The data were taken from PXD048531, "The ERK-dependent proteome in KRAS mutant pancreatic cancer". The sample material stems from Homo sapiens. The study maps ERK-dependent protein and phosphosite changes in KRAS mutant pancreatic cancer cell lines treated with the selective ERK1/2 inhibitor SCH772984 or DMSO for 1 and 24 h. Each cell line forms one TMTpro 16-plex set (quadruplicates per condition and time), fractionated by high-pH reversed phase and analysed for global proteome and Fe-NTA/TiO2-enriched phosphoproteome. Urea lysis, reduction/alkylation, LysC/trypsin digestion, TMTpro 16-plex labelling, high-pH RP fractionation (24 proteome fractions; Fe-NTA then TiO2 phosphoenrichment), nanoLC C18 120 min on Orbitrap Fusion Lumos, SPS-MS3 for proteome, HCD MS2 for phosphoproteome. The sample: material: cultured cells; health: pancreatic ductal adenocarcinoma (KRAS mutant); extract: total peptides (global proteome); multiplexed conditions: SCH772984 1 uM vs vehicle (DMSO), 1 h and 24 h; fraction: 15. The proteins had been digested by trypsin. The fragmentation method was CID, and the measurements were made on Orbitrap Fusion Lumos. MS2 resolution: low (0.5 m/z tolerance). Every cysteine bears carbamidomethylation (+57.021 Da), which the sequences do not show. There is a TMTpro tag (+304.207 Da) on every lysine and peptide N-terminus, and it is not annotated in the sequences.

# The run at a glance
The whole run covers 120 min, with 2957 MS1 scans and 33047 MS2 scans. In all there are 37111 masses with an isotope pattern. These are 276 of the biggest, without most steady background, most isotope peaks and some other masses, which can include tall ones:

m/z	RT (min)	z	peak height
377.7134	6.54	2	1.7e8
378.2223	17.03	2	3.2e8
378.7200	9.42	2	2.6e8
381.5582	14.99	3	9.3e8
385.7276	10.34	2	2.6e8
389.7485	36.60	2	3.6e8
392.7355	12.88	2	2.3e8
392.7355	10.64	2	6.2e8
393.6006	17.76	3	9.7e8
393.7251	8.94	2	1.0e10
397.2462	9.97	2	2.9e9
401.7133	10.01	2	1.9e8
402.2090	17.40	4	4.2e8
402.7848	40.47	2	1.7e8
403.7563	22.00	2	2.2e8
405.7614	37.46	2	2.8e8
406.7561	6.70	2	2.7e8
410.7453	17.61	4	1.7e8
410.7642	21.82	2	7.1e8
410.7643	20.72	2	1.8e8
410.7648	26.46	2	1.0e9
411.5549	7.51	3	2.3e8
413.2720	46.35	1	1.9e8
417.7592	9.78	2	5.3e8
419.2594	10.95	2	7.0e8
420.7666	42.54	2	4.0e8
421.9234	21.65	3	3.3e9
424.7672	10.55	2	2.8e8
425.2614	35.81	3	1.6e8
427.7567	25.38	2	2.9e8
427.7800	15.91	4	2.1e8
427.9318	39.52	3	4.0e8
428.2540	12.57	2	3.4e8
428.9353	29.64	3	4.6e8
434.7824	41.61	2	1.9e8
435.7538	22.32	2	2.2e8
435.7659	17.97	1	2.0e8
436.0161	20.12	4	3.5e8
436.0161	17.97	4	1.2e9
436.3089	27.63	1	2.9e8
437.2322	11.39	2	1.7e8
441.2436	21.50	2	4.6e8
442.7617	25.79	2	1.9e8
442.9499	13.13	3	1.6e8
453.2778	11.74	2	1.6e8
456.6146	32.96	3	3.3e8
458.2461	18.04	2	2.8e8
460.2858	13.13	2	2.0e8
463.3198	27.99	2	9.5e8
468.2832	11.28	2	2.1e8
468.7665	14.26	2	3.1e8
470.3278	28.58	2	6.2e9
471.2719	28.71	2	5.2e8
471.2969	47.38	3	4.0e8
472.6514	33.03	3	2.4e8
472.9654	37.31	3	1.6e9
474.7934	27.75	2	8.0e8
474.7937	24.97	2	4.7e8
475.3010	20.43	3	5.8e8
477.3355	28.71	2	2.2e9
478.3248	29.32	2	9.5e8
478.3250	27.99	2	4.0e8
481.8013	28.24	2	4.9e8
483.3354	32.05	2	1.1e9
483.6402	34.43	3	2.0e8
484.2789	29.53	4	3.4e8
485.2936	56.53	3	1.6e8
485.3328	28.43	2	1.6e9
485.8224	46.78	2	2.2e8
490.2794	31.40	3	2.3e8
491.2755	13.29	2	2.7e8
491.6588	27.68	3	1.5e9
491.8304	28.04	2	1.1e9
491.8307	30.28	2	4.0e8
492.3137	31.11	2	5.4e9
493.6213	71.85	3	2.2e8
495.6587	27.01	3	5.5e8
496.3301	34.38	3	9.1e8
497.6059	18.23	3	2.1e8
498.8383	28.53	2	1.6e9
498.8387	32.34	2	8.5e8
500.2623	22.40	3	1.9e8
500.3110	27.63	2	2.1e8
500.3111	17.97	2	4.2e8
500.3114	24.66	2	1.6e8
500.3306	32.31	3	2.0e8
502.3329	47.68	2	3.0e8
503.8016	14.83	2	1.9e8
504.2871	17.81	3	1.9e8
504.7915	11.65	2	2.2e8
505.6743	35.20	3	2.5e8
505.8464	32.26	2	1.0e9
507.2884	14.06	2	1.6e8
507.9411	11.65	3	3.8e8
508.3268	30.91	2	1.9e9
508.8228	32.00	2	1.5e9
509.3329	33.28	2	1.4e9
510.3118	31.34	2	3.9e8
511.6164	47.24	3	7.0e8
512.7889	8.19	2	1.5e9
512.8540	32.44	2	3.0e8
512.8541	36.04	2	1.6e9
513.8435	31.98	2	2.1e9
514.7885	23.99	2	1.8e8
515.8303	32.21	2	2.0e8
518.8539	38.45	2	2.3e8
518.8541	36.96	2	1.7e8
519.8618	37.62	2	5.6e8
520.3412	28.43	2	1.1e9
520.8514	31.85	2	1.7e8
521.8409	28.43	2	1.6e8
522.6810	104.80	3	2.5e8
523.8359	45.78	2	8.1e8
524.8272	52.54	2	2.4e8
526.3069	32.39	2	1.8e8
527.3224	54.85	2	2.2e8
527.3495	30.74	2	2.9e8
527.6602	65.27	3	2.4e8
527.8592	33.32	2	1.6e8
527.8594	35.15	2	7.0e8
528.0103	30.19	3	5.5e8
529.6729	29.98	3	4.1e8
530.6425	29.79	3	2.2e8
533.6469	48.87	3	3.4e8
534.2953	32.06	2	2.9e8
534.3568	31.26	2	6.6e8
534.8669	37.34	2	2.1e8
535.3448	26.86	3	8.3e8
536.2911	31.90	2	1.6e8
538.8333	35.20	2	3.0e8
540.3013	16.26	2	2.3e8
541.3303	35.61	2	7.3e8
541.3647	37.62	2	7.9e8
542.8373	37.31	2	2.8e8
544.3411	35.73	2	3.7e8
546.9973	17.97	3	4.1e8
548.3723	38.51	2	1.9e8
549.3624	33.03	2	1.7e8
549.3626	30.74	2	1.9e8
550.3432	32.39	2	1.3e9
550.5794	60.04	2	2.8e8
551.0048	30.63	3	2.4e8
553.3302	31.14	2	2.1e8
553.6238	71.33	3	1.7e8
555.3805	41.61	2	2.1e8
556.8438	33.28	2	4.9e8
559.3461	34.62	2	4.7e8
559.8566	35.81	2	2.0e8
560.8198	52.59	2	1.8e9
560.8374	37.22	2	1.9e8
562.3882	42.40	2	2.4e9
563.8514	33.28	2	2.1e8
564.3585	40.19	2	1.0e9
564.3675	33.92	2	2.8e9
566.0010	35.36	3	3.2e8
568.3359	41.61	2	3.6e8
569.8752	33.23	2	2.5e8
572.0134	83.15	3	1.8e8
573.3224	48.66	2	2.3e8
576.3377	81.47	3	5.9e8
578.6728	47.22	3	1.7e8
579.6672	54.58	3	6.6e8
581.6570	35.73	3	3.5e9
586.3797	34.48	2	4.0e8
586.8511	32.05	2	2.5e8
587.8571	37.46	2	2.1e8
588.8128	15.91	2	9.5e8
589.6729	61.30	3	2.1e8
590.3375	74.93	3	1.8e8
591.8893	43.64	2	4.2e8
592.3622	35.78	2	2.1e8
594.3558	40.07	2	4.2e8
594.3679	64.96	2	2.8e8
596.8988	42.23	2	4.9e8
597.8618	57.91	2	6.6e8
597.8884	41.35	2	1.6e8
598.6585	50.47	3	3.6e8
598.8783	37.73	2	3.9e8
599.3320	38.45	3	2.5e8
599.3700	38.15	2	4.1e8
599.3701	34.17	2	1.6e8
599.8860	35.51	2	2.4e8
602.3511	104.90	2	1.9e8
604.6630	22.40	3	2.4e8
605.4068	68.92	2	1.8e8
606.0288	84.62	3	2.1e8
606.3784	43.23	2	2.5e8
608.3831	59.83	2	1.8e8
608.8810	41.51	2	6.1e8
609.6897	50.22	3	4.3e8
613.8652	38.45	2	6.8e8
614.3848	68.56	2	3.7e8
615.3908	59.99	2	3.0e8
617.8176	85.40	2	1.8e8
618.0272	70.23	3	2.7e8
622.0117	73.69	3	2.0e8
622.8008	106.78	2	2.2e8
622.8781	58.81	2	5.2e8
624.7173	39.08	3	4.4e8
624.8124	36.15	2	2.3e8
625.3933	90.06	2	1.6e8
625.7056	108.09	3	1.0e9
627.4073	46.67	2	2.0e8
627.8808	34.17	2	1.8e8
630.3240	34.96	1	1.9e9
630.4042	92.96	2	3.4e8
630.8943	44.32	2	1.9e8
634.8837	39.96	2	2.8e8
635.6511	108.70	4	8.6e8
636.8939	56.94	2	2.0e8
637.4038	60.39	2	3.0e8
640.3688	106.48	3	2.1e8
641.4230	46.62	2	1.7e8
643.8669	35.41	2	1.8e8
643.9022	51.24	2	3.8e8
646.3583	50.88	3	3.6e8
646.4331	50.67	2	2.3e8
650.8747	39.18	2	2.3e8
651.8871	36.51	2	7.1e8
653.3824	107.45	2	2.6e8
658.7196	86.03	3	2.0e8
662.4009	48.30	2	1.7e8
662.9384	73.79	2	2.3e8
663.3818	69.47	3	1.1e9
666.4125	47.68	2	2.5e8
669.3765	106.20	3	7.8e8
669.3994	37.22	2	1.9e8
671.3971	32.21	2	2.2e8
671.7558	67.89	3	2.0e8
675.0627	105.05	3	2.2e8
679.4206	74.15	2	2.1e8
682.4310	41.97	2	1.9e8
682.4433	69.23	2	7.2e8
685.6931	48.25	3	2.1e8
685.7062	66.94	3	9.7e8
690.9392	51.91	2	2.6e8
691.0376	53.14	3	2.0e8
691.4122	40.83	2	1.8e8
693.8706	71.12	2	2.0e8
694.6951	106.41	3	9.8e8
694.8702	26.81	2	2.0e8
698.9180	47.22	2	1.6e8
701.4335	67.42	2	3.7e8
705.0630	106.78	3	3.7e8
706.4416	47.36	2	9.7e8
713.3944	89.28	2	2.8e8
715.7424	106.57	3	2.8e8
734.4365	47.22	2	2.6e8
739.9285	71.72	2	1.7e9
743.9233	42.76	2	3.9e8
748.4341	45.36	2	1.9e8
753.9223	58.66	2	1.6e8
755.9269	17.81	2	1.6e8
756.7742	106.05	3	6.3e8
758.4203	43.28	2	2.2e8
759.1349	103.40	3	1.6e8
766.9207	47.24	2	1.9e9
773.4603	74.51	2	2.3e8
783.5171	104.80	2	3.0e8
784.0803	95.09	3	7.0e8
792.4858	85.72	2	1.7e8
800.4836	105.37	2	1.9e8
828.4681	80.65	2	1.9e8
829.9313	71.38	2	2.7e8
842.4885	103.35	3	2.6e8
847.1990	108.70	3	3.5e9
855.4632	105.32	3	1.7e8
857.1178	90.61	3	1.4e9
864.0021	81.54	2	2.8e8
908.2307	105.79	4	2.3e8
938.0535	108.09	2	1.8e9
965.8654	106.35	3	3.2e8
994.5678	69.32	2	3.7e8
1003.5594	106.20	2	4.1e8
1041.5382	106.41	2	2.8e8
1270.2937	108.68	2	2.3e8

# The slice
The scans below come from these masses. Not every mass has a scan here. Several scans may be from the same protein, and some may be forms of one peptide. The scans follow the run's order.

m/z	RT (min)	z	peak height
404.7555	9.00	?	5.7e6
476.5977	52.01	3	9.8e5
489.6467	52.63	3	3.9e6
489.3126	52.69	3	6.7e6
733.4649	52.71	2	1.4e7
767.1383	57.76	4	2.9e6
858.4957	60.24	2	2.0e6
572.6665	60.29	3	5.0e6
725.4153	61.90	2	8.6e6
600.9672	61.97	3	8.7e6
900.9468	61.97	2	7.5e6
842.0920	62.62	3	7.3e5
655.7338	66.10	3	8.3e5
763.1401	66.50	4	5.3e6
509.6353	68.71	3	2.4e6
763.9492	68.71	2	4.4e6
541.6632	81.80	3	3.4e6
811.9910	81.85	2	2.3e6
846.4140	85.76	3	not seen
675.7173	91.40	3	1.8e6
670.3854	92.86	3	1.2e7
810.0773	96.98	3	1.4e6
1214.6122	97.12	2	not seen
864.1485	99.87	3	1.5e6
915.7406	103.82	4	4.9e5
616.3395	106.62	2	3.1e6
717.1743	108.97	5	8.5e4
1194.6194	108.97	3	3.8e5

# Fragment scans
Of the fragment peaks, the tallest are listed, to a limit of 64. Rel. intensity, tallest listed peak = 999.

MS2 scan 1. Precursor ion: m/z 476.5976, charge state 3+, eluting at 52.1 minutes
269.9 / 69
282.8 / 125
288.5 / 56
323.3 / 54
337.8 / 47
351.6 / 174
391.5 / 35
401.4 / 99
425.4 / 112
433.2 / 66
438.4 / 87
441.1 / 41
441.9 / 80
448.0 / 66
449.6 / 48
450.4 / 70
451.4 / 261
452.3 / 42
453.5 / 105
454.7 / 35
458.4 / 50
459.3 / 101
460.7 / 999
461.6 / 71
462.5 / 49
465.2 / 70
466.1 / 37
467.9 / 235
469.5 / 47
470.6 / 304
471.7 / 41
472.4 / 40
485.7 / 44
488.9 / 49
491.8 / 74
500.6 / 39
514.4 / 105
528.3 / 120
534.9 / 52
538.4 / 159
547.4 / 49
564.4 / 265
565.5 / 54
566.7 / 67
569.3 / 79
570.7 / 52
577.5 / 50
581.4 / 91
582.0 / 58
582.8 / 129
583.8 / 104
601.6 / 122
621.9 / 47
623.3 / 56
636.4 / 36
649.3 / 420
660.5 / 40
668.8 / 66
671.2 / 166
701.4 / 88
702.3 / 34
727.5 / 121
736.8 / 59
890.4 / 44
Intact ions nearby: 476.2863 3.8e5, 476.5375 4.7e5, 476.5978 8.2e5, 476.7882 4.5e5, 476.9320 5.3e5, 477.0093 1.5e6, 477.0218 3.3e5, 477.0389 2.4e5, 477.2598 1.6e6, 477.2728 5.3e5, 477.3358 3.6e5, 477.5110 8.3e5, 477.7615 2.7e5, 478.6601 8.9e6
Proposed sequence: CVYYHILR (confidence 99%)
Source protein: Evolutionarily conserved signaling intermediate in Toll pathway, mitochondrial (ECSIT, Q9BQ95)
What each peak is:
* 401.4 = y3
* 538.4 = y4
* 269.9 = y4^2
* 701.4 = y5
* 351.6 = y5^2
* 465.2 = b1
* 564.4 = b2
* 282.8 = b2^2
* 727.5 = b3
* 890.4 = b4
* 514.4 = b5^2
* 470.6 = prec-H2O^3
* 565.5 = b2+i
* 702.3 = y5+i

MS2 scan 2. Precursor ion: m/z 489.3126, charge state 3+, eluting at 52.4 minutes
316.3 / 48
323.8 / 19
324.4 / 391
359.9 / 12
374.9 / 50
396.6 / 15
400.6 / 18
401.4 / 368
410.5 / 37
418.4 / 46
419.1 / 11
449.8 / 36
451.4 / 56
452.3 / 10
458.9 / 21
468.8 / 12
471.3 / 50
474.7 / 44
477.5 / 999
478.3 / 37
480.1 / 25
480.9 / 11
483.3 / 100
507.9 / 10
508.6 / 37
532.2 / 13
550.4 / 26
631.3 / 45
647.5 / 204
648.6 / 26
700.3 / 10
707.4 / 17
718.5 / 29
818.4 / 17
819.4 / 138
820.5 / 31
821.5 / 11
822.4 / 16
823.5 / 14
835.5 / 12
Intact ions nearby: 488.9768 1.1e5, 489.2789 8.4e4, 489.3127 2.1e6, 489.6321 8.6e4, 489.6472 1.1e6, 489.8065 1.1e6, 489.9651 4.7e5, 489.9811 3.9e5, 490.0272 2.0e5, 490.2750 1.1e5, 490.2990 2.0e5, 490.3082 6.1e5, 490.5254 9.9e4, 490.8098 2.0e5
Proposed sequence: NIVSTPVK (confidence 99%)
Source protein: Hydroxymethylglutaryl-CoA lyase, mitochondrial (HMGCL, P35914)
What each peak is:
* 451.4 = y1
* 550.4 = y2
* 647.5 = y3
* 324.4 = y3^2
* 374.9 = y4^2
* 835.5 = y5
* 418.4 = y5^2
* 631.3 = b3
* 718.5 = b4
* 819.4 = b5
* 410.5 = b5^2
* 401.4 = b5-H2O^2
* 449.8 = b6-H2O^2
* 483.3 = prec-H2O^3
* 452.3 = y1+i
* 648.6 = y3+i
* 820.5 = b5+i

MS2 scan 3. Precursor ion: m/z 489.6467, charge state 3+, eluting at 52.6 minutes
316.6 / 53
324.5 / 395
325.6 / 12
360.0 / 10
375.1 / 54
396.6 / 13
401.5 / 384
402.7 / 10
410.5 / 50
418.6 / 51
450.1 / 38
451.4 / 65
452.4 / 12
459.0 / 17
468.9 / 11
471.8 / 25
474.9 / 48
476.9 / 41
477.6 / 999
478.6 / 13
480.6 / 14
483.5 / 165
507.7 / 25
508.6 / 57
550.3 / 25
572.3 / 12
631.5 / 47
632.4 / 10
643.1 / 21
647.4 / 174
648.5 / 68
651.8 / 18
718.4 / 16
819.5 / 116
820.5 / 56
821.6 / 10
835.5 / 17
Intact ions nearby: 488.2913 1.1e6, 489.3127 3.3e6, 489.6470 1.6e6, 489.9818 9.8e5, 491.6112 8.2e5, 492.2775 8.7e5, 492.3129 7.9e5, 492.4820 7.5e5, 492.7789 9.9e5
Proposed sequence: NIVSTPVK at M+1 (confidence 99%)
Source protein: Hydroxymethylglutaryl-CoA lyase, mitochondrial (HMGCL, P35914)
What each peak is:
* 451.4 = y1
* 550.3 = y2
* 647.4 = y3
* 324.5 = y3^2
* 835.5 = y5
* 631.5 = b3
* 718.4 = b4
* 819.5 = b5
* 401.5 = b5-H2O^2
* 483.5 = prec-H2O^3
* 452.4 = y1+i
* 632.4 = b3+i
* 648.5 = y3+i
* 820.5 = b5+i

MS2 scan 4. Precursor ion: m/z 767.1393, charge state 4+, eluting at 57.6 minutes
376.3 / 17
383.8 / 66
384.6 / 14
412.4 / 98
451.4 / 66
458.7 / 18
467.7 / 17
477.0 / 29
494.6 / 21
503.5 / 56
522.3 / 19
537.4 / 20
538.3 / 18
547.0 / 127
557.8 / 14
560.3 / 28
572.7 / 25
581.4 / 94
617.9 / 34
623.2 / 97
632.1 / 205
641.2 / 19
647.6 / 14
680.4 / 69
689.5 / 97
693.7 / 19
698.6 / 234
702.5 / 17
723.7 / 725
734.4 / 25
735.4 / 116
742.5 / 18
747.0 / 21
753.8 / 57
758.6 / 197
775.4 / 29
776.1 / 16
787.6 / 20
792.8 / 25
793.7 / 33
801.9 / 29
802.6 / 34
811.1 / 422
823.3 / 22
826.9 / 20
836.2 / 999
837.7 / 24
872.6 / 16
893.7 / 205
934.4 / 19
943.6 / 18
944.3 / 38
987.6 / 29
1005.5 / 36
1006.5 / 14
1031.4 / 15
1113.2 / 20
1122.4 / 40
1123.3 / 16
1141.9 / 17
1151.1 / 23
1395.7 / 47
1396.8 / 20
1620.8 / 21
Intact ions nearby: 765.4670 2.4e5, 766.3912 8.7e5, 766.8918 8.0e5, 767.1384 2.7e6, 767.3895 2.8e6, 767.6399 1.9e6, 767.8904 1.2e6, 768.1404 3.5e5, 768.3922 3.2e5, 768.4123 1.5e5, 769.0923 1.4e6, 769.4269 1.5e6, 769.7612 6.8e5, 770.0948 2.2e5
Proposed sequence: ALASGTEASSTDPGAPGGPGGAEGPM(ox)AK (confidence 99%)
Source protein: Ubiquitin-conjugating enzyme E2 S (UBE2S, Q16763)
What each peak is:
* 451.4 = y1
* 383.8 = y4^2
* 823.3 = y5
* 412.4 = y5^2
* 477.0 = y6^2
* 617.9 = y10^2
* 723.7 = y13^2
* 836.2 = y16^2
* 893.7 = y17^2
* 944.3 = y18^2
* 560.3 = b3
* 547.0 = b9^2
* 1395.7 = b12
* 698.6 = b12^2
* 775.4 = b14^2
* 1620.8 = b15
* 811.1 = b15^2
* 632.1 = b11-H2O^2
* 689.5 = b12-H2O^2
* 801.9 = b15-H2O^2
* 1396.8 = b12+i

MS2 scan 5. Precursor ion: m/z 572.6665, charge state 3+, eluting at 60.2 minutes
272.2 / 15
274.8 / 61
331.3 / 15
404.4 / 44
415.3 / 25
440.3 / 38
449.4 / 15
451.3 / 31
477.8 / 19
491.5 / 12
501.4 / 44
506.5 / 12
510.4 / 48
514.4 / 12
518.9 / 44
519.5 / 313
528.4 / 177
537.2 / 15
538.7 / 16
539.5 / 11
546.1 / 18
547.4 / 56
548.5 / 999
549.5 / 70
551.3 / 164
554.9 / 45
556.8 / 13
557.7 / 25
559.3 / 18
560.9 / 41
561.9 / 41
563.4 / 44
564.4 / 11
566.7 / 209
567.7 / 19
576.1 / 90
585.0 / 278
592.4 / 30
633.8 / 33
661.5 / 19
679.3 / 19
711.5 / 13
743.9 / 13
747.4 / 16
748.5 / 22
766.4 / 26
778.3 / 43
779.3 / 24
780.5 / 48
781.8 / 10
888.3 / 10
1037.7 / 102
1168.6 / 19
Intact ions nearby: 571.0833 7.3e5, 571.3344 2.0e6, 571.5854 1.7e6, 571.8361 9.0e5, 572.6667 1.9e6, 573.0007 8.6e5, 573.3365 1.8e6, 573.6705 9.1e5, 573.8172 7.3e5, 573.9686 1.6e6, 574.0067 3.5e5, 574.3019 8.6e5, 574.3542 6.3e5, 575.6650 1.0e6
Proposed sequence: VSTSSMGTLPK (confidence 99%)
Source protein: Hydroxymethylglutaryl-CoA lyase, mitochondrial (HMGCL, P35914)
What each peak is:
* 451.3 = y1
* 548.5 = y2
* 274.8 = y2^2
* 1037.7 = y7
* 519.5 = y7^2
* 404.4 = b1
* 592.4 = b3
* 766.4 = b5
* 528.4 = b8^2
* 585.0 = b9^2
* 510.4 = y7-H2O^2
* 748.5 = b5-H2O
* 440.3 = b6-H2O^2
* 576.1 = b9-H2O^2
* 566.7 = prec-H2O^3
* 549.5 = y2+i

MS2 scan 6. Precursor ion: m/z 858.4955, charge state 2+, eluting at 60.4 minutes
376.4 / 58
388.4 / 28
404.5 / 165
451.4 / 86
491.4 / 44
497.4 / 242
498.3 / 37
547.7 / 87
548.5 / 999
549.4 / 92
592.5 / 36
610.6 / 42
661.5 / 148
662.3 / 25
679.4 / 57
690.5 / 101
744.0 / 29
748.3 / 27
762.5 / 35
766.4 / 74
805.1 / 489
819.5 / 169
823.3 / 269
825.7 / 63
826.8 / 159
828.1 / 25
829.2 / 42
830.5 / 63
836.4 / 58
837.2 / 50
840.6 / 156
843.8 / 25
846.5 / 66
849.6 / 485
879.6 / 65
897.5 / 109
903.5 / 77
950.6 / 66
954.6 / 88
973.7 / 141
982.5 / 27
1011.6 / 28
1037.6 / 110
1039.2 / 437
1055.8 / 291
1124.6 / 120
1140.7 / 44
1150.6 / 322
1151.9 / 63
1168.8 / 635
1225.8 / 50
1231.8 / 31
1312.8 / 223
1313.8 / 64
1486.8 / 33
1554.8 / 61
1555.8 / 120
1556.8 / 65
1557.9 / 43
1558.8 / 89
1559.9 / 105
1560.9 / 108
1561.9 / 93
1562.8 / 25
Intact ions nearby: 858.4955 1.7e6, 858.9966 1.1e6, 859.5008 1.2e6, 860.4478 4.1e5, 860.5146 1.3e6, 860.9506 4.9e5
The same neutral mass as scan 5, in a different charge state and at about the same time. Recurring here: that scan's b1, b3, b5, y1 and y2.
Proposed sequence: VSTSSMGTLPK (confidence 99%)
Source protein: Hydroxymethylglutaryl-CoA lyase, mitochondrial (HMGCL, P35914)
What each peak is:
* 451.4 = y1
* 548.5 = y2
* 762.5 = y4
* 819.5 = y5
* 950.6 = y6
* 1124.6 = y8
* 1225.8 = y9
* 1312.8 = y10
* 404.5 = b1
* 491.4 = b2
* 592.5 = b3
* 679.4 = b4
* 766.4 = b5
* 897.5 = b6
* 954.6 = b7
* 1055.8 = b8
* 1168.8 = b9
* 879.6 = b6-H2O
* 1150.6 = b9-H2O
* 376.4 = a1
* 1140.7 = a9
* 661.5 = y3 or b4-H2O
* 1037.6 = y7 or b8-H2O
* 849.6 = prec-H2O^2
* 549.4 = y2+i
* 1313.8 = y10+i

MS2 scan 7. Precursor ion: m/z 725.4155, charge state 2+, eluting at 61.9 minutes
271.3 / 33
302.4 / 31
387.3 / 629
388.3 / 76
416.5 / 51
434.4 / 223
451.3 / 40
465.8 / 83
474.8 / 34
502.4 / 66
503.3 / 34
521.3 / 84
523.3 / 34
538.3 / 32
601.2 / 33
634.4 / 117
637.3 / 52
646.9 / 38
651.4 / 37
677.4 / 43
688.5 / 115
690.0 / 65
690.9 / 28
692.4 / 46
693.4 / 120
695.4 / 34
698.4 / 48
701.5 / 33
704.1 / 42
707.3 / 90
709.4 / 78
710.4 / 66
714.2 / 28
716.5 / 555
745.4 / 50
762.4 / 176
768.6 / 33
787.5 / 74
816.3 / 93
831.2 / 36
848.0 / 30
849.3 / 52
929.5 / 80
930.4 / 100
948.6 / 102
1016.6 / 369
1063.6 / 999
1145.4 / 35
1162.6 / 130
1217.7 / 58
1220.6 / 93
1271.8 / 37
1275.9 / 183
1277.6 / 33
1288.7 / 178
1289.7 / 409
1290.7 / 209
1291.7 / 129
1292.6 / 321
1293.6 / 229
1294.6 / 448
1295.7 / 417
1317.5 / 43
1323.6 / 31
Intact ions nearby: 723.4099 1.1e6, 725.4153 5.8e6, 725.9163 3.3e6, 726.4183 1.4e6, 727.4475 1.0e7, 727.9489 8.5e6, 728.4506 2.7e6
Proposed sequence: ESLQSVDVLR (confidence 99%)
Source protein: Dihydroxyacetone phosphate acyltransferase (GNPAT, O15228)
What each peak is:
* 387.3 = y3
* 502.4 = y4
* 688.5 = y6
* 816.3 = y7
* 929.5 = y8
* 1016.6 = y9
* 434.4 = b1
* 521.3 = b2
* 634.4 = b3
* 762.4 = b4
* 849.3 = b5
* 948.6 = b6
* 1063.6 = b7
* 1162.6 = b8
* 1275.9 = b9
* 745.4 = b4-NH3
* 716.5 = prec-H2O^2
* 388.3 = y3+i

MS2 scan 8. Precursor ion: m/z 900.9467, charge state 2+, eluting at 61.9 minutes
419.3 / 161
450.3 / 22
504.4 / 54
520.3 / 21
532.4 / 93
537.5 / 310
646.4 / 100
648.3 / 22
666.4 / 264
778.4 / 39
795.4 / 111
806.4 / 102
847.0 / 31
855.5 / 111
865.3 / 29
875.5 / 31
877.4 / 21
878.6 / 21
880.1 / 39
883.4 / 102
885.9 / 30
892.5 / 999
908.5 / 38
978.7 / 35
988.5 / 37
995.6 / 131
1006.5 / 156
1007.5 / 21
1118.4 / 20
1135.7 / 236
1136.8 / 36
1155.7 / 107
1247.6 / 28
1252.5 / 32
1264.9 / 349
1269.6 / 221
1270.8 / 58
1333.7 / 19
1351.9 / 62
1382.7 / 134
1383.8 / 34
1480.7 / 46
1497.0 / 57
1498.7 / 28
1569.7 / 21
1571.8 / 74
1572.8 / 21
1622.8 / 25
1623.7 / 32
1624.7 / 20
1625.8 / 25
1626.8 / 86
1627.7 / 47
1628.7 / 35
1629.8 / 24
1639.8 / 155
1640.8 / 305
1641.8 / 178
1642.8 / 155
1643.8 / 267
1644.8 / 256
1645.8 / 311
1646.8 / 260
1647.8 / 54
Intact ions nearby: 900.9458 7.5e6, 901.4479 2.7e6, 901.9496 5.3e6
Proposed sequence: NINCSIEESFQR (confidence 99%)
Source protein: Hydroxymethylglutaryl-CoA lyase, mitochondrial (HMGCL, P35914)
What each peak is:
* 450.3 = y3
* 537.5 = y4
* 666.4 = y5
* 795.4 = y6
* 908.5 = y7
* 995.6 = y8
* 1155.7 = y9
* 1269.6 = y10
* 1382.7 = y11
* 419.3 = b1
* 532.4 = b2
* 646.4 = b3
* 806.4 = b4
* 1006.5 = b6
* 1135.7 = b7
* 1264.9 = b8
* 1351.9 = b9
* 1498.7 = b10
* 1626.8 = b11
* 520.3 = y4-NH3
* 875.5 = b5-H2O
* 988.5 = b6-H2O
* 1333.7 = b9-H2O
* 1480.7 = b10-H2O
* 504.4 = a2
* 1007.5 = b6+i
* 1136.8 = b7+i
* 1270.8 = y10+i
* 1383.8 = y11+i
* 1627.7 = b11+i

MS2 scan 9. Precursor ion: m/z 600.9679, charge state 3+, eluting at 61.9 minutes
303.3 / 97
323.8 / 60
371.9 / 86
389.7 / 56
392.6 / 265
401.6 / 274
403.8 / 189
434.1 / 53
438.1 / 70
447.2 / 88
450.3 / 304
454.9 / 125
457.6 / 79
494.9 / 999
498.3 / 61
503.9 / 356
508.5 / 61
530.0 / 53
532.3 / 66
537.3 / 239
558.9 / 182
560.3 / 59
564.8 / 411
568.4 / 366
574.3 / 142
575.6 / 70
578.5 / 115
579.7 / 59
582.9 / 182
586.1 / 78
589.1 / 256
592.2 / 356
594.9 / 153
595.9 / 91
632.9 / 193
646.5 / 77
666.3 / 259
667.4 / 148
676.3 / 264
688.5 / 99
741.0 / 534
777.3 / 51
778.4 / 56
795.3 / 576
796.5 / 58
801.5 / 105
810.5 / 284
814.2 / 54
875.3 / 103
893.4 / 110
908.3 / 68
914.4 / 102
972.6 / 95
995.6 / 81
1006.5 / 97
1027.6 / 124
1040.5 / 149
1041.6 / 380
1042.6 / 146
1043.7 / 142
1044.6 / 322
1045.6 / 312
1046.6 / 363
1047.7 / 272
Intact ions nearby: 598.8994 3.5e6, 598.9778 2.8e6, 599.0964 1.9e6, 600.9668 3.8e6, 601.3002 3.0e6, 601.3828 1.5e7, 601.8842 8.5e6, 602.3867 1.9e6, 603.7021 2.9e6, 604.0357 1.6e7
Same neutral mass as scan 8, at another charge and at about the same time. Shared peaks include that scan's b3, b6, y3, y4, y5, y6, y7 and y8.
Proposed sequence: NINCSIEESFQR (confidence 99%)
Source protein: Hydroxymethylglutaryl-CoA lyase, mitochondrial (HMGCL, P35914)
What each peak is:
* 303.3 = y2
* 450.3 = y3
* 537.3 = y4
* 666.3 = y5
* 795.3 = y6
* 908.3 = y7
* 454.9 = y7^2
* 995.6 = y8
* 498.3 = y8^2
* 578.5 = y9^2
* 532.3 = b2
* 646.5 = b3
* 893.4 = b5
* 1006.5 = b6
* 503.9 = b6^2
* 568.4 = b7^2
* 632.9 = b8^2
* 676.3 = b9^2
* 814.2 = b11^2
* 494.9 = b6-H2O^2
* 741.0 = b10-H2O^2
* 667.4 = y5+i
* 796.5 = y6+i

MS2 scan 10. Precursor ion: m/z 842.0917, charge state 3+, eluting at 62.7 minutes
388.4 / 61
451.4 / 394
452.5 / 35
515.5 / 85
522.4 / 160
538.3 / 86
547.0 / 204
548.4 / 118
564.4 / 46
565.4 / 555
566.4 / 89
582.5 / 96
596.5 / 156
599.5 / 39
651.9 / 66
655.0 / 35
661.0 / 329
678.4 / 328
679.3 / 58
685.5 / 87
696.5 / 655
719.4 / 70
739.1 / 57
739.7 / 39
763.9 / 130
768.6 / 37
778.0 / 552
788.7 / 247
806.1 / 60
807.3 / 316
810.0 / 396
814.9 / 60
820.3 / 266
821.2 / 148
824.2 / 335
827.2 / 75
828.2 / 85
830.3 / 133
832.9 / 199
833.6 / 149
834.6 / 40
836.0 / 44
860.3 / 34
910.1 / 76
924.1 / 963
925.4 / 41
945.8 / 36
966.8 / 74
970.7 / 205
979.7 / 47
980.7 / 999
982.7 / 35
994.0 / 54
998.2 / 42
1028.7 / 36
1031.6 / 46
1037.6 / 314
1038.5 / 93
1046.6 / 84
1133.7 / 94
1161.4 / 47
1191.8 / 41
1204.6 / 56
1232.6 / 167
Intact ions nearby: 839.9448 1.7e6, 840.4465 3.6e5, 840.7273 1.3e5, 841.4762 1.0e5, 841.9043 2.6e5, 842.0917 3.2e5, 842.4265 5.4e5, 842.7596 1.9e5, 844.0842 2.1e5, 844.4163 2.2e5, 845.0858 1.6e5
Proposed sequence: NYHSGNDVEAYEYLNK (confidence 98%)
Source protein: NEDD8 ultimate buster 1 (NUB1, Q9Y5A7)
What each peak is:
* 451.4 = y1
* 565.4 = y2
* 678.4 = y3
* 970.7 = y5
* 1133.7 = y6
* 1204.6 = y7
* 860.3 = y12^2
* 582.5 = b2
* 719.4 = b3
* 547.0 = b7^2
* 1191.8 = b8
* 596.5 = b8^2
* 661.0 = b9^2
* 696.5 = b10^2
* 778.0 = b11^2
* 924.1 = b13^2
* 980.7 = b14^2
* 1037.6 = b15^2
* 548.4 = y2-NH3
* 564.4 = b2-H2O
* 833.6 = b12-H2O^2
* 452.5 = y1+i
* 566.4 = y2+i
* 679.3 = y3+i

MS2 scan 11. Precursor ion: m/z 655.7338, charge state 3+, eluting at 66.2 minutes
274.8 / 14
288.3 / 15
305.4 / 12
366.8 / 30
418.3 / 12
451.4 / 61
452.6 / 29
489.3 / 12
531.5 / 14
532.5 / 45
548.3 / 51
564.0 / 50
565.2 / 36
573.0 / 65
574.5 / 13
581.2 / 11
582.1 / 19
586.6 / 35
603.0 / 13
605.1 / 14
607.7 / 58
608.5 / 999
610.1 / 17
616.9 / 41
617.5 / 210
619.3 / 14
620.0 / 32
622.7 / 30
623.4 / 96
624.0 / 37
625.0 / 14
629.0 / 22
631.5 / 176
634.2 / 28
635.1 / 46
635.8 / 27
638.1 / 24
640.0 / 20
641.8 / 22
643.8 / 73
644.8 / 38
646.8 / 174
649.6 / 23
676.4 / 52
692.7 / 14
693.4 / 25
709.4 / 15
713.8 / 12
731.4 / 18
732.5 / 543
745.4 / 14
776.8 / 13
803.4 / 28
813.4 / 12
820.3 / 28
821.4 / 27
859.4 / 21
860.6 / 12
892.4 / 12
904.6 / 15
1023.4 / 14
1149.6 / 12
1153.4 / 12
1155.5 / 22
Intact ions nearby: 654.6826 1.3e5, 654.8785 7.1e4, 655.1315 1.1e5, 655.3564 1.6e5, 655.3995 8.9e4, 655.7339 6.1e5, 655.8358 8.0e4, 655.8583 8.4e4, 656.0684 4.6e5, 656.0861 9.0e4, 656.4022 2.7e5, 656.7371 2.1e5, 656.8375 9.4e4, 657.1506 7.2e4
Proposed sequence: AVSTVVVTTAPSPK (confidence 90%)
Source protein: Nuclear factor related to kappa-B-binding protein (NFRKB, Q6P4R8)
What each peak is:
* 451.4 = y1
* 548.3 = y2
* 732.5 = y4
* 366.8 = y4^2
* 803.4 = y5
* 617.5 = b10^2
* 573.0 = b9-H2O^2
* 608.5 = b10-H2O^2

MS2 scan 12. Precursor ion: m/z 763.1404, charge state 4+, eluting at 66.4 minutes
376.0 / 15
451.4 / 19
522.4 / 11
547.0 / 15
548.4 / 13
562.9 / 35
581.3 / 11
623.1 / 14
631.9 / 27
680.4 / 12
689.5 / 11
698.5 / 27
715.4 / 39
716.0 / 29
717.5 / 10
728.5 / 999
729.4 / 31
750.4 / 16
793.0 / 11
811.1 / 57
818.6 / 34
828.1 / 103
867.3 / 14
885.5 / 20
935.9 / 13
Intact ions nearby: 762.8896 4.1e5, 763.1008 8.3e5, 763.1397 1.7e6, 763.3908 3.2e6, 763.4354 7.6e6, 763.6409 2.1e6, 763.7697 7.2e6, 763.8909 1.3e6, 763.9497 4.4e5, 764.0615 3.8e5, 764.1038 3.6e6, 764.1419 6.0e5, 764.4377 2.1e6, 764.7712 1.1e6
Compared with scan 4, this peptide measures about 16.00 Da lighter. Recurring here: scan 4's b12^2 and b15^2. Shifted by that mass, divided by the ion's charge: scan 4's y13^2 to 715.4, y16^2 to 828.1, y17^2 to 885.5.
Proposed sequence: ALASGTEASSTDPGAPGGPGGAEGPMAK (confidence 90%)
Source protein: Ubiquitin-conjugating enzyme E2 S (UBE2S, Q16763)
What each peak is:
* 715.4 = y13^2
* 828.1 = y16^2
* 885.5 = y17^2
* 698.5 = b12^2
* 811.1 = b15^2

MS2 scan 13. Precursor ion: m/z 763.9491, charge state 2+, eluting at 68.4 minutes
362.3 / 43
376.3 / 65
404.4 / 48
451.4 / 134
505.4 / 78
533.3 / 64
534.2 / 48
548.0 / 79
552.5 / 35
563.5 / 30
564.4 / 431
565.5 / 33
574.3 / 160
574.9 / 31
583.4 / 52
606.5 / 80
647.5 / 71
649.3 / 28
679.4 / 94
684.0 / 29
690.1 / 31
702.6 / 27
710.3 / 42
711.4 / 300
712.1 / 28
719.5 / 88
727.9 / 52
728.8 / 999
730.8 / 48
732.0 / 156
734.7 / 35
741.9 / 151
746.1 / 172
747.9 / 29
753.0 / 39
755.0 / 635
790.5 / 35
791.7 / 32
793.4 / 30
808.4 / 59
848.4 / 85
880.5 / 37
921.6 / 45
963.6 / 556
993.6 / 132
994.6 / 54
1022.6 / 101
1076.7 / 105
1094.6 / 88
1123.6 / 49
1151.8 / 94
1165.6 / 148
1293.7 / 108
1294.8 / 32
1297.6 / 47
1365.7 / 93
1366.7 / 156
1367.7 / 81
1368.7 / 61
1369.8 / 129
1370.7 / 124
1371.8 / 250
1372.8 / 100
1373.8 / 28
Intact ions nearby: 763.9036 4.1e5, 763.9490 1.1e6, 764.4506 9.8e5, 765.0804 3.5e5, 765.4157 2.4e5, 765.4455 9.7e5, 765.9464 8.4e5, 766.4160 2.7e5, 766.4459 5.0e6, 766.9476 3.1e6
Proposed sequence: AETLEDLK (confidence 99%)
Source protein: Dynamin-binding protein (DNMBP, Q6XZF7)
What each peak is:
* 451.4 = y1
* 564.4 = y2
* 679.4 = y3
* 921.6 = y5
* 1022.6 = y6
* 1151.8 = y7
* 376.3 = b1
* 505.4 = b2
* 606.5 = b3
* 719.5 = b4
* 848.4 = b5
* 963.6 = b6
* 1076.7 = b7
* 790.5 = y4-H2O
* 755.0 = prec-H2O^2
* 565.5 = y2+i

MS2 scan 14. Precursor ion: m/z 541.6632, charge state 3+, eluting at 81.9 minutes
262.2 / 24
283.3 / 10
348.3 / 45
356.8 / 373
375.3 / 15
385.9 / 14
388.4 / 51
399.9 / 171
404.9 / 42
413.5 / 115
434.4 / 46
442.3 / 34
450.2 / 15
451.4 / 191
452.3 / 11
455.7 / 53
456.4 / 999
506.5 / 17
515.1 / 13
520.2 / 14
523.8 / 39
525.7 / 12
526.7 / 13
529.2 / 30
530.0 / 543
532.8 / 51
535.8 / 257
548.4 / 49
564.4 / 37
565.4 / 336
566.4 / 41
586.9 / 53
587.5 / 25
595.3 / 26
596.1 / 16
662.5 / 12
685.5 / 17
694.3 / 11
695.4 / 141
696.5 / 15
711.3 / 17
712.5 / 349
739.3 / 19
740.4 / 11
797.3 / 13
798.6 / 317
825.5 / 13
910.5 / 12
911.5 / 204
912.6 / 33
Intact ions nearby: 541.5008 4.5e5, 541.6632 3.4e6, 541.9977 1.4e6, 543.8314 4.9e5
Proposed sequence: EPPGLIFNK (confidence 99%)
Source protein: Surfeit locus protein 6 (SURF6, O75683)
What each peak is:
* 451.4 = y1
* 565.4 = y2
* 712.5 = y3
* 356.8 = y3^2
* 825.5 = y4
* 413.5 = y4^2
* 595.3 = y8^2
* 685.5 = b4
* 798.6 = b5
* 399.9 = b5^2
* 911.5 = b6
* 456.4 = b6^2
* 530.0 = b7^2
* 548.4 = y2-NH3
* 695.4 = y3-NH3
* 535.8 = prec-H2O^3
* 452.3 = y1+i
* 566.4 = y2+i
* 696.5 = y3-NH3+i
* 912.6 = b6+i

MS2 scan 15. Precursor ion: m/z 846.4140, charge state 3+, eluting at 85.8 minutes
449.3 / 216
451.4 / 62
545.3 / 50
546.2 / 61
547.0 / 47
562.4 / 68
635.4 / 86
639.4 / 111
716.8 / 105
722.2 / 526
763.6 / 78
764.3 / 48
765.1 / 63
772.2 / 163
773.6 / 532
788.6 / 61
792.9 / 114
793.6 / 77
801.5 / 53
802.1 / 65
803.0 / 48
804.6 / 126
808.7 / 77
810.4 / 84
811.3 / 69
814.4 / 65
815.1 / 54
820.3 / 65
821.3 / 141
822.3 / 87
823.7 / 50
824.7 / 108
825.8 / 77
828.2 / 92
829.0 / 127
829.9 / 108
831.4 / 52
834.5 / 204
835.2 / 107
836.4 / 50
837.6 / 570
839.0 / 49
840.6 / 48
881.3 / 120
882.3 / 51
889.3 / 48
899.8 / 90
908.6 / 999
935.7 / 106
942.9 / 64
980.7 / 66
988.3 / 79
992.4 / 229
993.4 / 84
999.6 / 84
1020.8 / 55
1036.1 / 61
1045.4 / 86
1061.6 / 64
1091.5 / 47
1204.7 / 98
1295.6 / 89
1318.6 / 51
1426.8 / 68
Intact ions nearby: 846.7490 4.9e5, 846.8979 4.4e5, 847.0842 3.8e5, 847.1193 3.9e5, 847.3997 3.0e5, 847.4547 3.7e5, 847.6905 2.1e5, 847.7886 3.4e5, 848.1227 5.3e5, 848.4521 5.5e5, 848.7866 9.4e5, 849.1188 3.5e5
Proposed sequence: CSTNNPLLNNLGNVCINCR (confidence 99%)
Source protein: Intraflagellar transport protein 122 homolog (IFT122, Q9HBG6)
What each peak is:
* 449.3 = y3
* 562.4 = y4
* 722.2 = y5
* 821.3 = y6
* 992.4 = y8
* 829.0 = y14^2
* 942.9 = y16^2
* 881.3 = b5
* 1091.5 = b7
* 1204.7 = b8
* 1318.6 = b9
* 716.8 = b10^2
* 773.6 = b11^2
* 802.1 = b12^2
* 908.6 = b14^2
* 1045.4 = b16^2
* 635.4 = b3-H2O
* 792.9 = b12-H2O^2
* 1036.1 = b16-H2O^2
* 840.6 = prec-H2O^3
* 822.3 = y6+i
* 882.3 = b5+i

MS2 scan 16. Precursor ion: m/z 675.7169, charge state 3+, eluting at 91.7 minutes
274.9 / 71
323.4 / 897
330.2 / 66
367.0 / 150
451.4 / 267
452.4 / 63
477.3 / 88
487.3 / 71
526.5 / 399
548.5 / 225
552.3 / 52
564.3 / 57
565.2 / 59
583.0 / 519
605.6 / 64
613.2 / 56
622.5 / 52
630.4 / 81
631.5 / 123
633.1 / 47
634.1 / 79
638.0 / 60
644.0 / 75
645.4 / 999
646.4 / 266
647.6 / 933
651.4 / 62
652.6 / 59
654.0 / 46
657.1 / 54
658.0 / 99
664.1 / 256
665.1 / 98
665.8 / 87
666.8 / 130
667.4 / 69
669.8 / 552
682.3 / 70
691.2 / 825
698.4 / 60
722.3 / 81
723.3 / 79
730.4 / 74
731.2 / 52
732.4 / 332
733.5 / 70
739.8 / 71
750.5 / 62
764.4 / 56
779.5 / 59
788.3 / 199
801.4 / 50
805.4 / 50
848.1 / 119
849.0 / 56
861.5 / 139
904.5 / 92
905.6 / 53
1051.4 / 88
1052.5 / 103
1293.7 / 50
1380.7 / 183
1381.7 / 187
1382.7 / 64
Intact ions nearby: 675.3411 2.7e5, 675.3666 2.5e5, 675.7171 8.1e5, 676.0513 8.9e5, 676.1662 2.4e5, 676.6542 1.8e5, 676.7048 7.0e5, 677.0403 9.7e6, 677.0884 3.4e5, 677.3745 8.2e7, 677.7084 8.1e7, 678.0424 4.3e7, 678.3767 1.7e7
Proposed sequence: QICVVM(ox)LESPPK (confidence 99%)
Source protein: Isoform 4 of Poly(rC)-binding protein 2 (PCBP2, Q15366-4) (or a close relative)
What each peak is:
* 451.4 = y1
* 548.5 = y2
* 274.9 = y2^2
* 645.4 = y3
* 323.4 = y3^2
* 732.4 = y4
* 367.0 = y4^2
* 861.5 = y5
* 805.4 = b4
* 904.5 = b5
* 1051.4 = b6
* 526.5 = b6^2
* 583.0 = b7^2
* 1293.7 = b8
* 647.6 = b8^2
* 1380.7 = b9
* 691.2 = b9^2
* 552.3 = y7-H2O^2
* 651.4 = y9-H2O^2
* 730.4 = b10-H2O^2
* 669.8 = prec-H2O^3
* 452.4 = y1+i
* 646.4 = y3+i
* 733.5 = y4+i
* 905.6 = b5+i
* 1381.7 = b9+i

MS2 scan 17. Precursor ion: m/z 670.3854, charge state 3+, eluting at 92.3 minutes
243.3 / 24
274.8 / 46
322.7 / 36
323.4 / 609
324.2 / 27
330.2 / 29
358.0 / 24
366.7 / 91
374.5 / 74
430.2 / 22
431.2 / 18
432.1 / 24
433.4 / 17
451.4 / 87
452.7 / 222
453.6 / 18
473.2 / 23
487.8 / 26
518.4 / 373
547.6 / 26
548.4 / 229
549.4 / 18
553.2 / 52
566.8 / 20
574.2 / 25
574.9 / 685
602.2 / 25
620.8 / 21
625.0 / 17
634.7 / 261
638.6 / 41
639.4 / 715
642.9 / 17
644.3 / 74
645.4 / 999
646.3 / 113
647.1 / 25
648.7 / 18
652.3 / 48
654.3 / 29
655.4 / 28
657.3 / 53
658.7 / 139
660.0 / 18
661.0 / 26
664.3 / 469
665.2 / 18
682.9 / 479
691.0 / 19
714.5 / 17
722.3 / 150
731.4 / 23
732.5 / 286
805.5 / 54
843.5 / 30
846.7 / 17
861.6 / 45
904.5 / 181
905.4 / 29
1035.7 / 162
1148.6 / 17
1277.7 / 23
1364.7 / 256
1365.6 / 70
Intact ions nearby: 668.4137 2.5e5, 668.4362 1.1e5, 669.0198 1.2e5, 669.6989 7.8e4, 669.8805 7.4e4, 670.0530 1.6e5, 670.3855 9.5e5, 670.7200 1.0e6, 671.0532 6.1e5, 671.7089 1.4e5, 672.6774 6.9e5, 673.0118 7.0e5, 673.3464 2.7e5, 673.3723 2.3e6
Relative to scan 16, the neutral mass is about 15.99 Da lighter. Shared peaks include that scan's y1, y2, y2^2, y3, y3^2, y4, y4^2 and y5. Moved by the same mass, divided by the ion's charge: scan 16's b6 to 1035.7, b7^2 to 574.9, b8 to 1277.7, b8^2 to 639.4, b9 to 1364.7.
Proposed sequence: QICVVMLESPPK (confidence 99%)
Source protein: Isoform 4 of Poly(rC)-binding protein 2 (PCBP2, Q15366-4) (or a close relative)
What each peak is:
* 451.4 = y1
* 548.4 = y2
* 274.8 = y2^2
* 645.4 = y3
* 323.4 = y3^2
* 732.5 = y4
* 366.7 = y4^2
* 861.6 = y5
* 487.8 = y6^2
* 553.2 = y7^2
* 652.3 = y9^2
* 805.5 = b4
* 904.5 = b5
* 452.7 = b5^2
* 1035.7 = b6
* 1148.6 = b7
* 574.9 = b7^2
* 1277.7 = b8
* 639.4 = b8^2
* 1364.7 = b9
* 682.9 = b9^2
* 731.4 = b10^2
* 843.5 = y5-H2O
* 722.3 = b10-H2O^2
* 518.4 = a2 or b6^2
* 664.3 = prec-H2O^3
* 549.4 = y2+i
* 646.3 = y3+i
* 905.4 = b5+i
* 1365.6 = b9+i

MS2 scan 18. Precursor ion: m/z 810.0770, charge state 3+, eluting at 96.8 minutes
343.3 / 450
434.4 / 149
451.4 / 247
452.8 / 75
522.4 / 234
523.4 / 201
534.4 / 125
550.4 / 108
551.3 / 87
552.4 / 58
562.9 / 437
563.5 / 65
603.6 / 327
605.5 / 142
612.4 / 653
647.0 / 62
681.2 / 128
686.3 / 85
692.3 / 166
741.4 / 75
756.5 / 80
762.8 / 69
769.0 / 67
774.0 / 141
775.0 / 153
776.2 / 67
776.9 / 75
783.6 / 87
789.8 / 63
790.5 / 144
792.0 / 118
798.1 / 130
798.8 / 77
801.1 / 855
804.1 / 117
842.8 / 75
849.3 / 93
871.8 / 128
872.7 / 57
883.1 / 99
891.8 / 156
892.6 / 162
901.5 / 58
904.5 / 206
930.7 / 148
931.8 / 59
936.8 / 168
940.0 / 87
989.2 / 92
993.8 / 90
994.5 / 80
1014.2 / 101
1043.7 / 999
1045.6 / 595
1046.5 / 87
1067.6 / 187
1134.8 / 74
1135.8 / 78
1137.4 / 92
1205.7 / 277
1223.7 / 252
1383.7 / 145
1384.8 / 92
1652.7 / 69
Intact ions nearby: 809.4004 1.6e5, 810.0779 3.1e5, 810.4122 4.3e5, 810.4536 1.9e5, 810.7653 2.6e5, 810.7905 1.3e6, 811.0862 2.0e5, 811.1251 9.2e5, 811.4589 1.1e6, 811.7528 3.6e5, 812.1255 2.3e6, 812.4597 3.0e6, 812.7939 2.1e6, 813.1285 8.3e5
Proposed sequence: EPPLYYGVCPVYEDVPAR (confidence 99%)
Source protein: Ankyrin repeat and LEM domain-containing protein 2 (ANKLE2, Q86XL3)
What each peak is:
* 343.3 = y3
* 686.3 = y6
* 849.3 = y7
* 1045.6 = y9
* 603.6 = y10^2
* 681.2 = y12^2
* 762.8 = y13^2
* 434.4 = b1
* 741.4 = b4
* 904.5 = b5
* 452.8 = b5^2
* 1067.6 = b6
* 534.4 = b6^2
* 562.9 = b7^2
* 1223.7 = b8
* 612.4 = b8^2
* 1383.7 = b9
* 692.3 = b9^2
* 790.5 = b11^2
* 871.8 = b12^2
* 936.8 = b13^2
* 1043.7 = b15^2
* 989.2 = y17-H2O^2
* 1205.7 = y10 or b8-H2O
* 804.1 = prec-H2O^3
* 1046.5 = y9+i
* 1384.8 = b9+i

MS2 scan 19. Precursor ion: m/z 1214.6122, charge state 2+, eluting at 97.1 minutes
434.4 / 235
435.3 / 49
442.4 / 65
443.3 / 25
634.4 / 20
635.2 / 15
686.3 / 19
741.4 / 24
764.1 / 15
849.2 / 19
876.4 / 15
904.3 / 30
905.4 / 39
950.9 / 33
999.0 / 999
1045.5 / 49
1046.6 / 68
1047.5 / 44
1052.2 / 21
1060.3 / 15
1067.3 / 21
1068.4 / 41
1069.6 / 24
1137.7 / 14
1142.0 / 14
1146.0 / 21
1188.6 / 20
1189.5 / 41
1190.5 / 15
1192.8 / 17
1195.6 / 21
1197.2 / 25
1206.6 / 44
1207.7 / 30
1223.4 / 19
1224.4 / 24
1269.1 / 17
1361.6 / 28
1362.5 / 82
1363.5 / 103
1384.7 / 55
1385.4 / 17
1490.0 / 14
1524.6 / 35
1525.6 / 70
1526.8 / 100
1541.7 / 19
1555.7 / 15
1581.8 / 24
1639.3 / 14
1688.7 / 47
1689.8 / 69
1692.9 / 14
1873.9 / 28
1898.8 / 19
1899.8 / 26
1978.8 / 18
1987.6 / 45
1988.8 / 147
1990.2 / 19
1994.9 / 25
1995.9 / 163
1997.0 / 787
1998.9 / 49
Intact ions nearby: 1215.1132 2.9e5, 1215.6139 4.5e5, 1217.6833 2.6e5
Same neutral mass as scan 18, at another charge and at about the same time. The peaks in common include that scan's b1, b4 and y9.
Proposed sequence: EPPLYYGVCPVYEDVPAR (confidence 90%)
Source protein: Ankyrin repeat and LEM domain-containing protein 2 (ANKLE2, Q86XL3)
What each peak is:
* 442.4 = y4
* 1045.5 = y9
* 1361.6 = y12
* 1524.6 = y13
* 1994.9 = y17
* 434.4 = b1
* 741.4 = b4
* 1188.6 = y10-NH3
* 1195.6 = a8
* 435.3 = b1+i
* 443.3 = y4+i

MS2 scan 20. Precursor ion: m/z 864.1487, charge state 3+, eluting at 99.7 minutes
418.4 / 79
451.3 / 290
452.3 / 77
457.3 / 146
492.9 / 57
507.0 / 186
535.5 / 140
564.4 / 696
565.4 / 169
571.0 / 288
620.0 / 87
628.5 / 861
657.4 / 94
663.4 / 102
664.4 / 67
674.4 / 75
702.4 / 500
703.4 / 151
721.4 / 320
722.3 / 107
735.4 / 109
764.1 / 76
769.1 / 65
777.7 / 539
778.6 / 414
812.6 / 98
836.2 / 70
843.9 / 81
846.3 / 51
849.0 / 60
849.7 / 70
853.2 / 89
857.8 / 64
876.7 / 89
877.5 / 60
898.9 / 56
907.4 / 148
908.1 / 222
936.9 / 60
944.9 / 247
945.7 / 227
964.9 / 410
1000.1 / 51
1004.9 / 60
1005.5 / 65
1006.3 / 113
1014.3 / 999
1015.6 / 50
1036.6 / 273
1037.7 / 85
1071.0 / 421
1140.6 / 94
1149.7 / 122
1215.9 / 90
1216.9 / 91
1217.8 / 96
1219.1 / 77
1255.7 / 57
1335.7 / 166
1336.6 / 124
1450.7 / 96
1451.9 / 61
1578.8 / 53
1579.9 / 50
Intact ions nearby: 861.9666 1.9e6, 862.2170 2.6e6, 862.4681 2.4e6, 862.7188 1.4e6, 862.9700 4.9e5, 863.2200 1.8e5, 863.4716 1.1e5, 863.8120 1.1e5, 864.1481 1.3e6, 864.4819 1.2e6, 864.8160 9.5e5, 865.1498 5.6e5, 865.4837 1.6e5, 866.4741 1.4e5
Proposed sequence: IFHPNVGAN(deam)GEICVNVLK (confidence 99%)
Source protein: Ubiquitin-conjugating enzyme E2 S (UBE2S, Q16763)
What each peak is:
* 451.3 = y1
* 564.4 = y2
* 663.4 = y3
* 777.7 = y4
* 876.7 = y5
* 1036.6 = y6
* 1149.7 = y7
* 1335.7 = y9
* 1450.7 = y10
* 1578.8 = y12
* 944.9 = y15^2
* 418.4 = b1
* 702.4 = b3
* 457.3 = b5^2
* 507.0 = b6^2
* 535.5 = b7^2
* 1140.6 = b8
* 571.0 = b8^2
* 1255.7 = b9
* 628.5 = b9^2
* 721.4 = b11^2
* 907.4 = b14^2
* 964.9 = b15^2
* 1014.3 = b16^2
* 1071.0 = b17^2
* 769.1 = b12-H2O^2
* 849.0 = b13-H2O^2
* 674.4 = a3
* 452.3 = y1+i
* 703.4 = b3+i
* 877.5 = y5+i
* 1037.7 = y6+i
* 1336.6 = y9+i
* 1451.9 = y10+i
* 1579.9 = y12+i

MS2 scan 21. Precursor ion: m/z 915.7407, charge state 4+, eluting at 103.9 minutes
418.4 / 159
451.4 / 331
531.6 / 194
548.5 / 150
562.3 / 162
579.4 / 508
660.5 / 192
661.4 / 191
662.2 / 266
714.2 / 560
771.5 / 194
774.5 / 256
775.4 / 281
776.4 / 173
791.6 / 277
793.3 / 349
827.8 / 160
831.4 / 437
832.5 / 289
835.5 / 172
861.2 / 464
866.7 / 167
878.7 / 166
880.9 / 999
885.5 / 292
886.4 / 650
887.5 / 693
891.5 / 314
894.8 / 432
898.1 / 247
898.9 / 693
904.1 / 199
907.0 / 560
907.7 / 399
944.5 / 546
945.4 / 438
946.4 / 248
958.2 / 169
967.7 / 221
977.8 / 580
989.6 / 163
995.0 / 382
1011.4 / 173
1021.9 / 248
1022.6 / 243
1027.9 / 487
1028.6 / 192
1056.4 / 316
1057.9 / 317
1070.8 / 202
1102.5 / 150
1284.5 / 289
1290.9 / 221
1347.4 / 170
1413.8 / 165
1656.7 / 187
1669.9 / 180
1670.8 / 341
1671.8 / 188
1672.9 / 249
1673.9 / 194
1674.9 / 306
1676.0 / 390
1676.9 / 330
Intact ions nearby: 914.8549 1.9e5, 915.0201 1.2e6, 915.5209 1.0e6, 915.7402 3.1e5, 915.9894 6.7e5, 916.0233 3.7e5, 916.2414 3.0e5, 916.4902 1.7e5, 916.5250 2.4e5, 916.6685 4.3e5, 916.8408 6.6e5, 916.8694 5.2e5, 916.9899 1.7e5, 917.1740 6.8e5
Proposed sequence: KFTSQLLDQGTSQCYDVLSSDVQK (confidence 99%)
Source protein: Dihydroxyacetone phosphate acyltransferase (GNPAT, O15228)
What each peak is:
* 451.4 = y1
* 579.4 = y2
* 793.3 = y4
* 714.2 = b7^2
* 771.5 = b8^2
* 1669.9 = b9
* 835.5 = b9^2
* 958.2 = b12^2
* 1021.9 = b13^2
* 1102.5 = b14^2
* 1290.9 = b17^2
* 1347.4 = b18^2
* 660.5 = y3-H2O
* 866.7 = b2-H2O
* 967.7 = y6 or y14^2

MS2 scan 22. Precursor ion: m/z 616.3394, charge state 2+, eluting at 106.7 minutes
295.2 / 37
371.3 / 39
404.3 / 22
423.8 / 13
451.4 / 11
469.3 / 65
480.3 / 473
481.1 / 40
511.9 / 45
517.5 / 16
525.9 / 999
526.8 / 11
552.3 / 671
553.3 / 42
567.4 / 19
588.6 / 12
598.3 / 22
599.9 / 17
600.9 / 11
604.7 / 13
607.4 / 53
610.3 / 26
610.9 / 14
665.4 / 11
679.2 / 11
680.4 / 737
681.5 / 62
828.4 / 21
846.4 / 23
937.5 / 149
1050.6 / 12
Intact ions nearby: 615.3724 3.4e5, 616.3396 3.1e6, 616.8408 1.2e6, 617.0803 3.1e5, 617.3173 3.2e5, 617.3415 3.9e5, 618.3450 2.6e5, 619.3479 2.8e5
Proposed sequence: VYIPCIY (confidence 50%); or VYLPCIY (confidence 50%)
Leucine and isoleucine cannot be told apart here.
Source protein: Developmentally-regulated GTP-binding protein 1 (DRG1, Q9Y295) (or a close relative)
What each peak is, assuming the first:
* 295.2 = y2
* 552.3 = y4
* 828.4 = y6
* 404.3 = b1
* 567.4 = b2
* 680.4 = b3
* 937.5 = b5
* 607.4 = prec-H2O^2
* 553.3 = y4+i
* 681.5 = b3+i

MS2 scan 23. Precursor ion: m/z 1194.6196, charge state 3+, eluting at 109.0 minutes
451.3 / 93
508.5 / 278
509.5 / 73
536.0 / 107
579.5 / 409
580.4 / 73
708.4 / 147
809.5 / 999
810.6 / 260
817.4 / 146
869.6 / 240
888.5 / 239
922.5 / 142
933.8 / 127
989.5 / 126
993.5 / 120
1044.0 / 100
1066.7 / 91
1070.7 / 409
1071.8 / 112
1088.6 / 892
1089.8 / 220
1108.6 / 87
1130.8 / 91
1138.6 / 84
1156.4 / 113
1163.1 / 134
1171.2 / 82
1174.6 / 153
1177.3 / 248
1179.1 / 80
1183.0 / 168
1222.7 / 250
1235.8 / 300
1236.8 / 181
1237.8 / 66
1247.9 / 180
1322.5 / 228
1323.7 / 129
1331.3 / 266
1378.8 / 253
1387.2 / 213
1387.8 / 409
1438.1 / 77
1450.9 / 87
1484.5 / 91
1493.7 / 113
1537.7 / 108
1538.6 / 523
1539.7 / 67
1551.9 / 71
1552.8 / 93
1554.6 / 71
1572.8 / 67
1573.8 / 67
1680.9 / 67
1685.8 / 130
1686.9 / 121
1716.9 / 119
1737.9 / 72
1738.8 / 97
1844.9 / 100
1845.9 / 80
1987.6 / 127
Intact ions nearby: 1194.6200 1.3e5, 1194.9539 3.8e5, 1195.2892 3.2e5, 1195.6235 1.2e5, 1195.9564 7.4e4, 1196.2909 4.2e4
Proposed sequence: ALQSLATVFSSSGYQGETDLNDAITEAGK (confidence 99%)
Source protein: Sorting nexin-9 (SNX9, Q9Y5X1)
What each peak is:
* 451.3 = y1
* 508.5 = y2
* 579.5 = y3
* 708.4 = y4
* 809.5 = y5
* 922.5 = y6
* 993.5 = y7
* 1108.6 = y8
* 1222.7 = y9
* 1450.9 = y11
* 1551.9 = y12
* 1680.9 = y13
* 1737.9 = y14
* 869.6 = y14^2
* 933.8 = y15^2
* 1130.8 = y19^2
* 1174.6 = y20^2
* 1247.9 = y21^2
* 817.4 = b5
* 888.5 = b6
* 989.5 = b7
* 1088.6 = b8
* 1235.8 = b9
* 1716.9 = b14
* 1844.9 = b15
* 1066.7 = b18^2
* 1387.2 = b24^2
* 1438.1 = b25^2
* 1537.7 = b27^2
* 1070.7 = b8-H2O
* 509.5 = y2+i
* 580.4 = y3+i
* 810.6 = y5+i
* 1071.8 = b8-H2O+i
* 1236.8 = b9+i
* 1738.8 = y14+i
* 1845.9 = b15+i

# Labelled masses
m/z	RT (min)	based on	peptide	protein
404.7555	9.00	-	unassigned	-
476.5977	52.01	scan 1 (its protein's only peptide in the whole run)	CVYYHILR	ECSIT (rests on one peptide)
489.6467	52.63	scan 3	NIVSTPVK at M+1	HMGCL
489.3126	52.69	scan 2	NIVSTPVK	HMGCL
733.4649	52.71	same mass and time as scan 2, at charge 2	NIVSTPVK	HMGCL
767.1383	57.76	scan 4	ALASGTEASSTDPGAPGGPGGAEGPM(ox)AK	UBE2S
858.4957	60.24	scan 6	VSTSSMGTLPK	HMGCL
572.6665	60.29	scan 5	VSTSSMGTLPK	HMGCL
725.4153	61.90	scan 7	ESLQSVDVLR	GNPAT
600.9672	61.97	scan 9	NINCSIEESFQR	HMGCL
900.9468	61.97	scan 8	NINCSIEESFQR	HMGCL
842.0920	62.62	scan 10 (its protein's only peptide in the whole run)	NYHSGNDVEAYEYLNK	NUB1 (rests on one peptide)
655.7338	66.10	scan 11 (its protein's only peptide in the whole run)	AVSTVVVTTAPSPK	NFRKB (rests on one peptide)
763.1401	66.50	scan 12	ALASGTEASSTDPGAPGGPGGAEGPMAK	UBE2S
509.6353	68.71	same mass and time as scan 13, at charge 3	AETLEDLK	DNMBP
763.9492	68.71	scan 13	AETLEDLK	DNMBP
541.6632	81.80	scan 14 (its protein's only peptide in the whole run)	EPPGLIFNK	SURF6 (rests on one peptide)
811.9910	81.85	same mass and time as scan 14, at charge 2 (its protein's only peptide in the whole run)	EPPGLIFNK	SURF6 (rests on one peptide)
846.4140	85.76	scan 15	CSTNNPLLNNLGNVCINCR	IFT122
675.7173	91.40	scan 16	QICVVM(ox)LESPPK	PCBP2 (or a close relative)
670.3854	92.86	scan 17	QICVVMLESPPK	PCBP2 (or a close relative)
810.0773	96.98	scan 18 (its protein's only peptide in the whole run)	EPPLYYGVCPVYEDVPAR	ANKLE2 (rests on one peptide)
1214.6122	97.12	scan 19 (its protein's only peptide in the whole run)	EPPLYYGVCPVYEDVPAR	ANKLE2 (rests on one peptide)
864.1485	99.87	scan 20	IFHPNVGAN(deam)GEICVNVLK	UBE2S
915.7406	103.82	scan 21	KFTSQLLDQGTSQCYDVLSSDVQK	GNPAT
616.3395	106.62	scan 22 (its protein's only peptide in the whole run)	VYIPCIY (I or L uncertain)	DRG1 (or a close relative) (rests on one peptide)
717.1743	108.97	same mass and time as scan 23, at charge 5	ALQSLATVFSSSGYQGETDLNDAITEAGK	SNX9
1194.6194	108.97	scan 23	ALQSLATVFSSSGYQGETDLNDAITEAGK	SNX9

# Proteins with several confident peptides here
- Scans 2, 3, 5, 6, 8 and 9: 3 peptides of Hydroxymethylglutaryl-CoA lyase, mitochondrial (HMGCL, P35914). These scans cover residues 21-31, 49-56 and 138-149 of its 325 residues.
- Scans 4, 12 and 20: 2 peptides of Ubiquitin-conjugating enzyme E2 S (UBE2S, Q16763). These scans cover residues 83-100 and 170-197 of its 222 residues.
- Scans 7 and 21: 2 peptides of Dihydroxyacetone phosphate acyltransferase (GNPAT, O15228). These scans cover residues 91-100 and 606-629 of its 680 residues.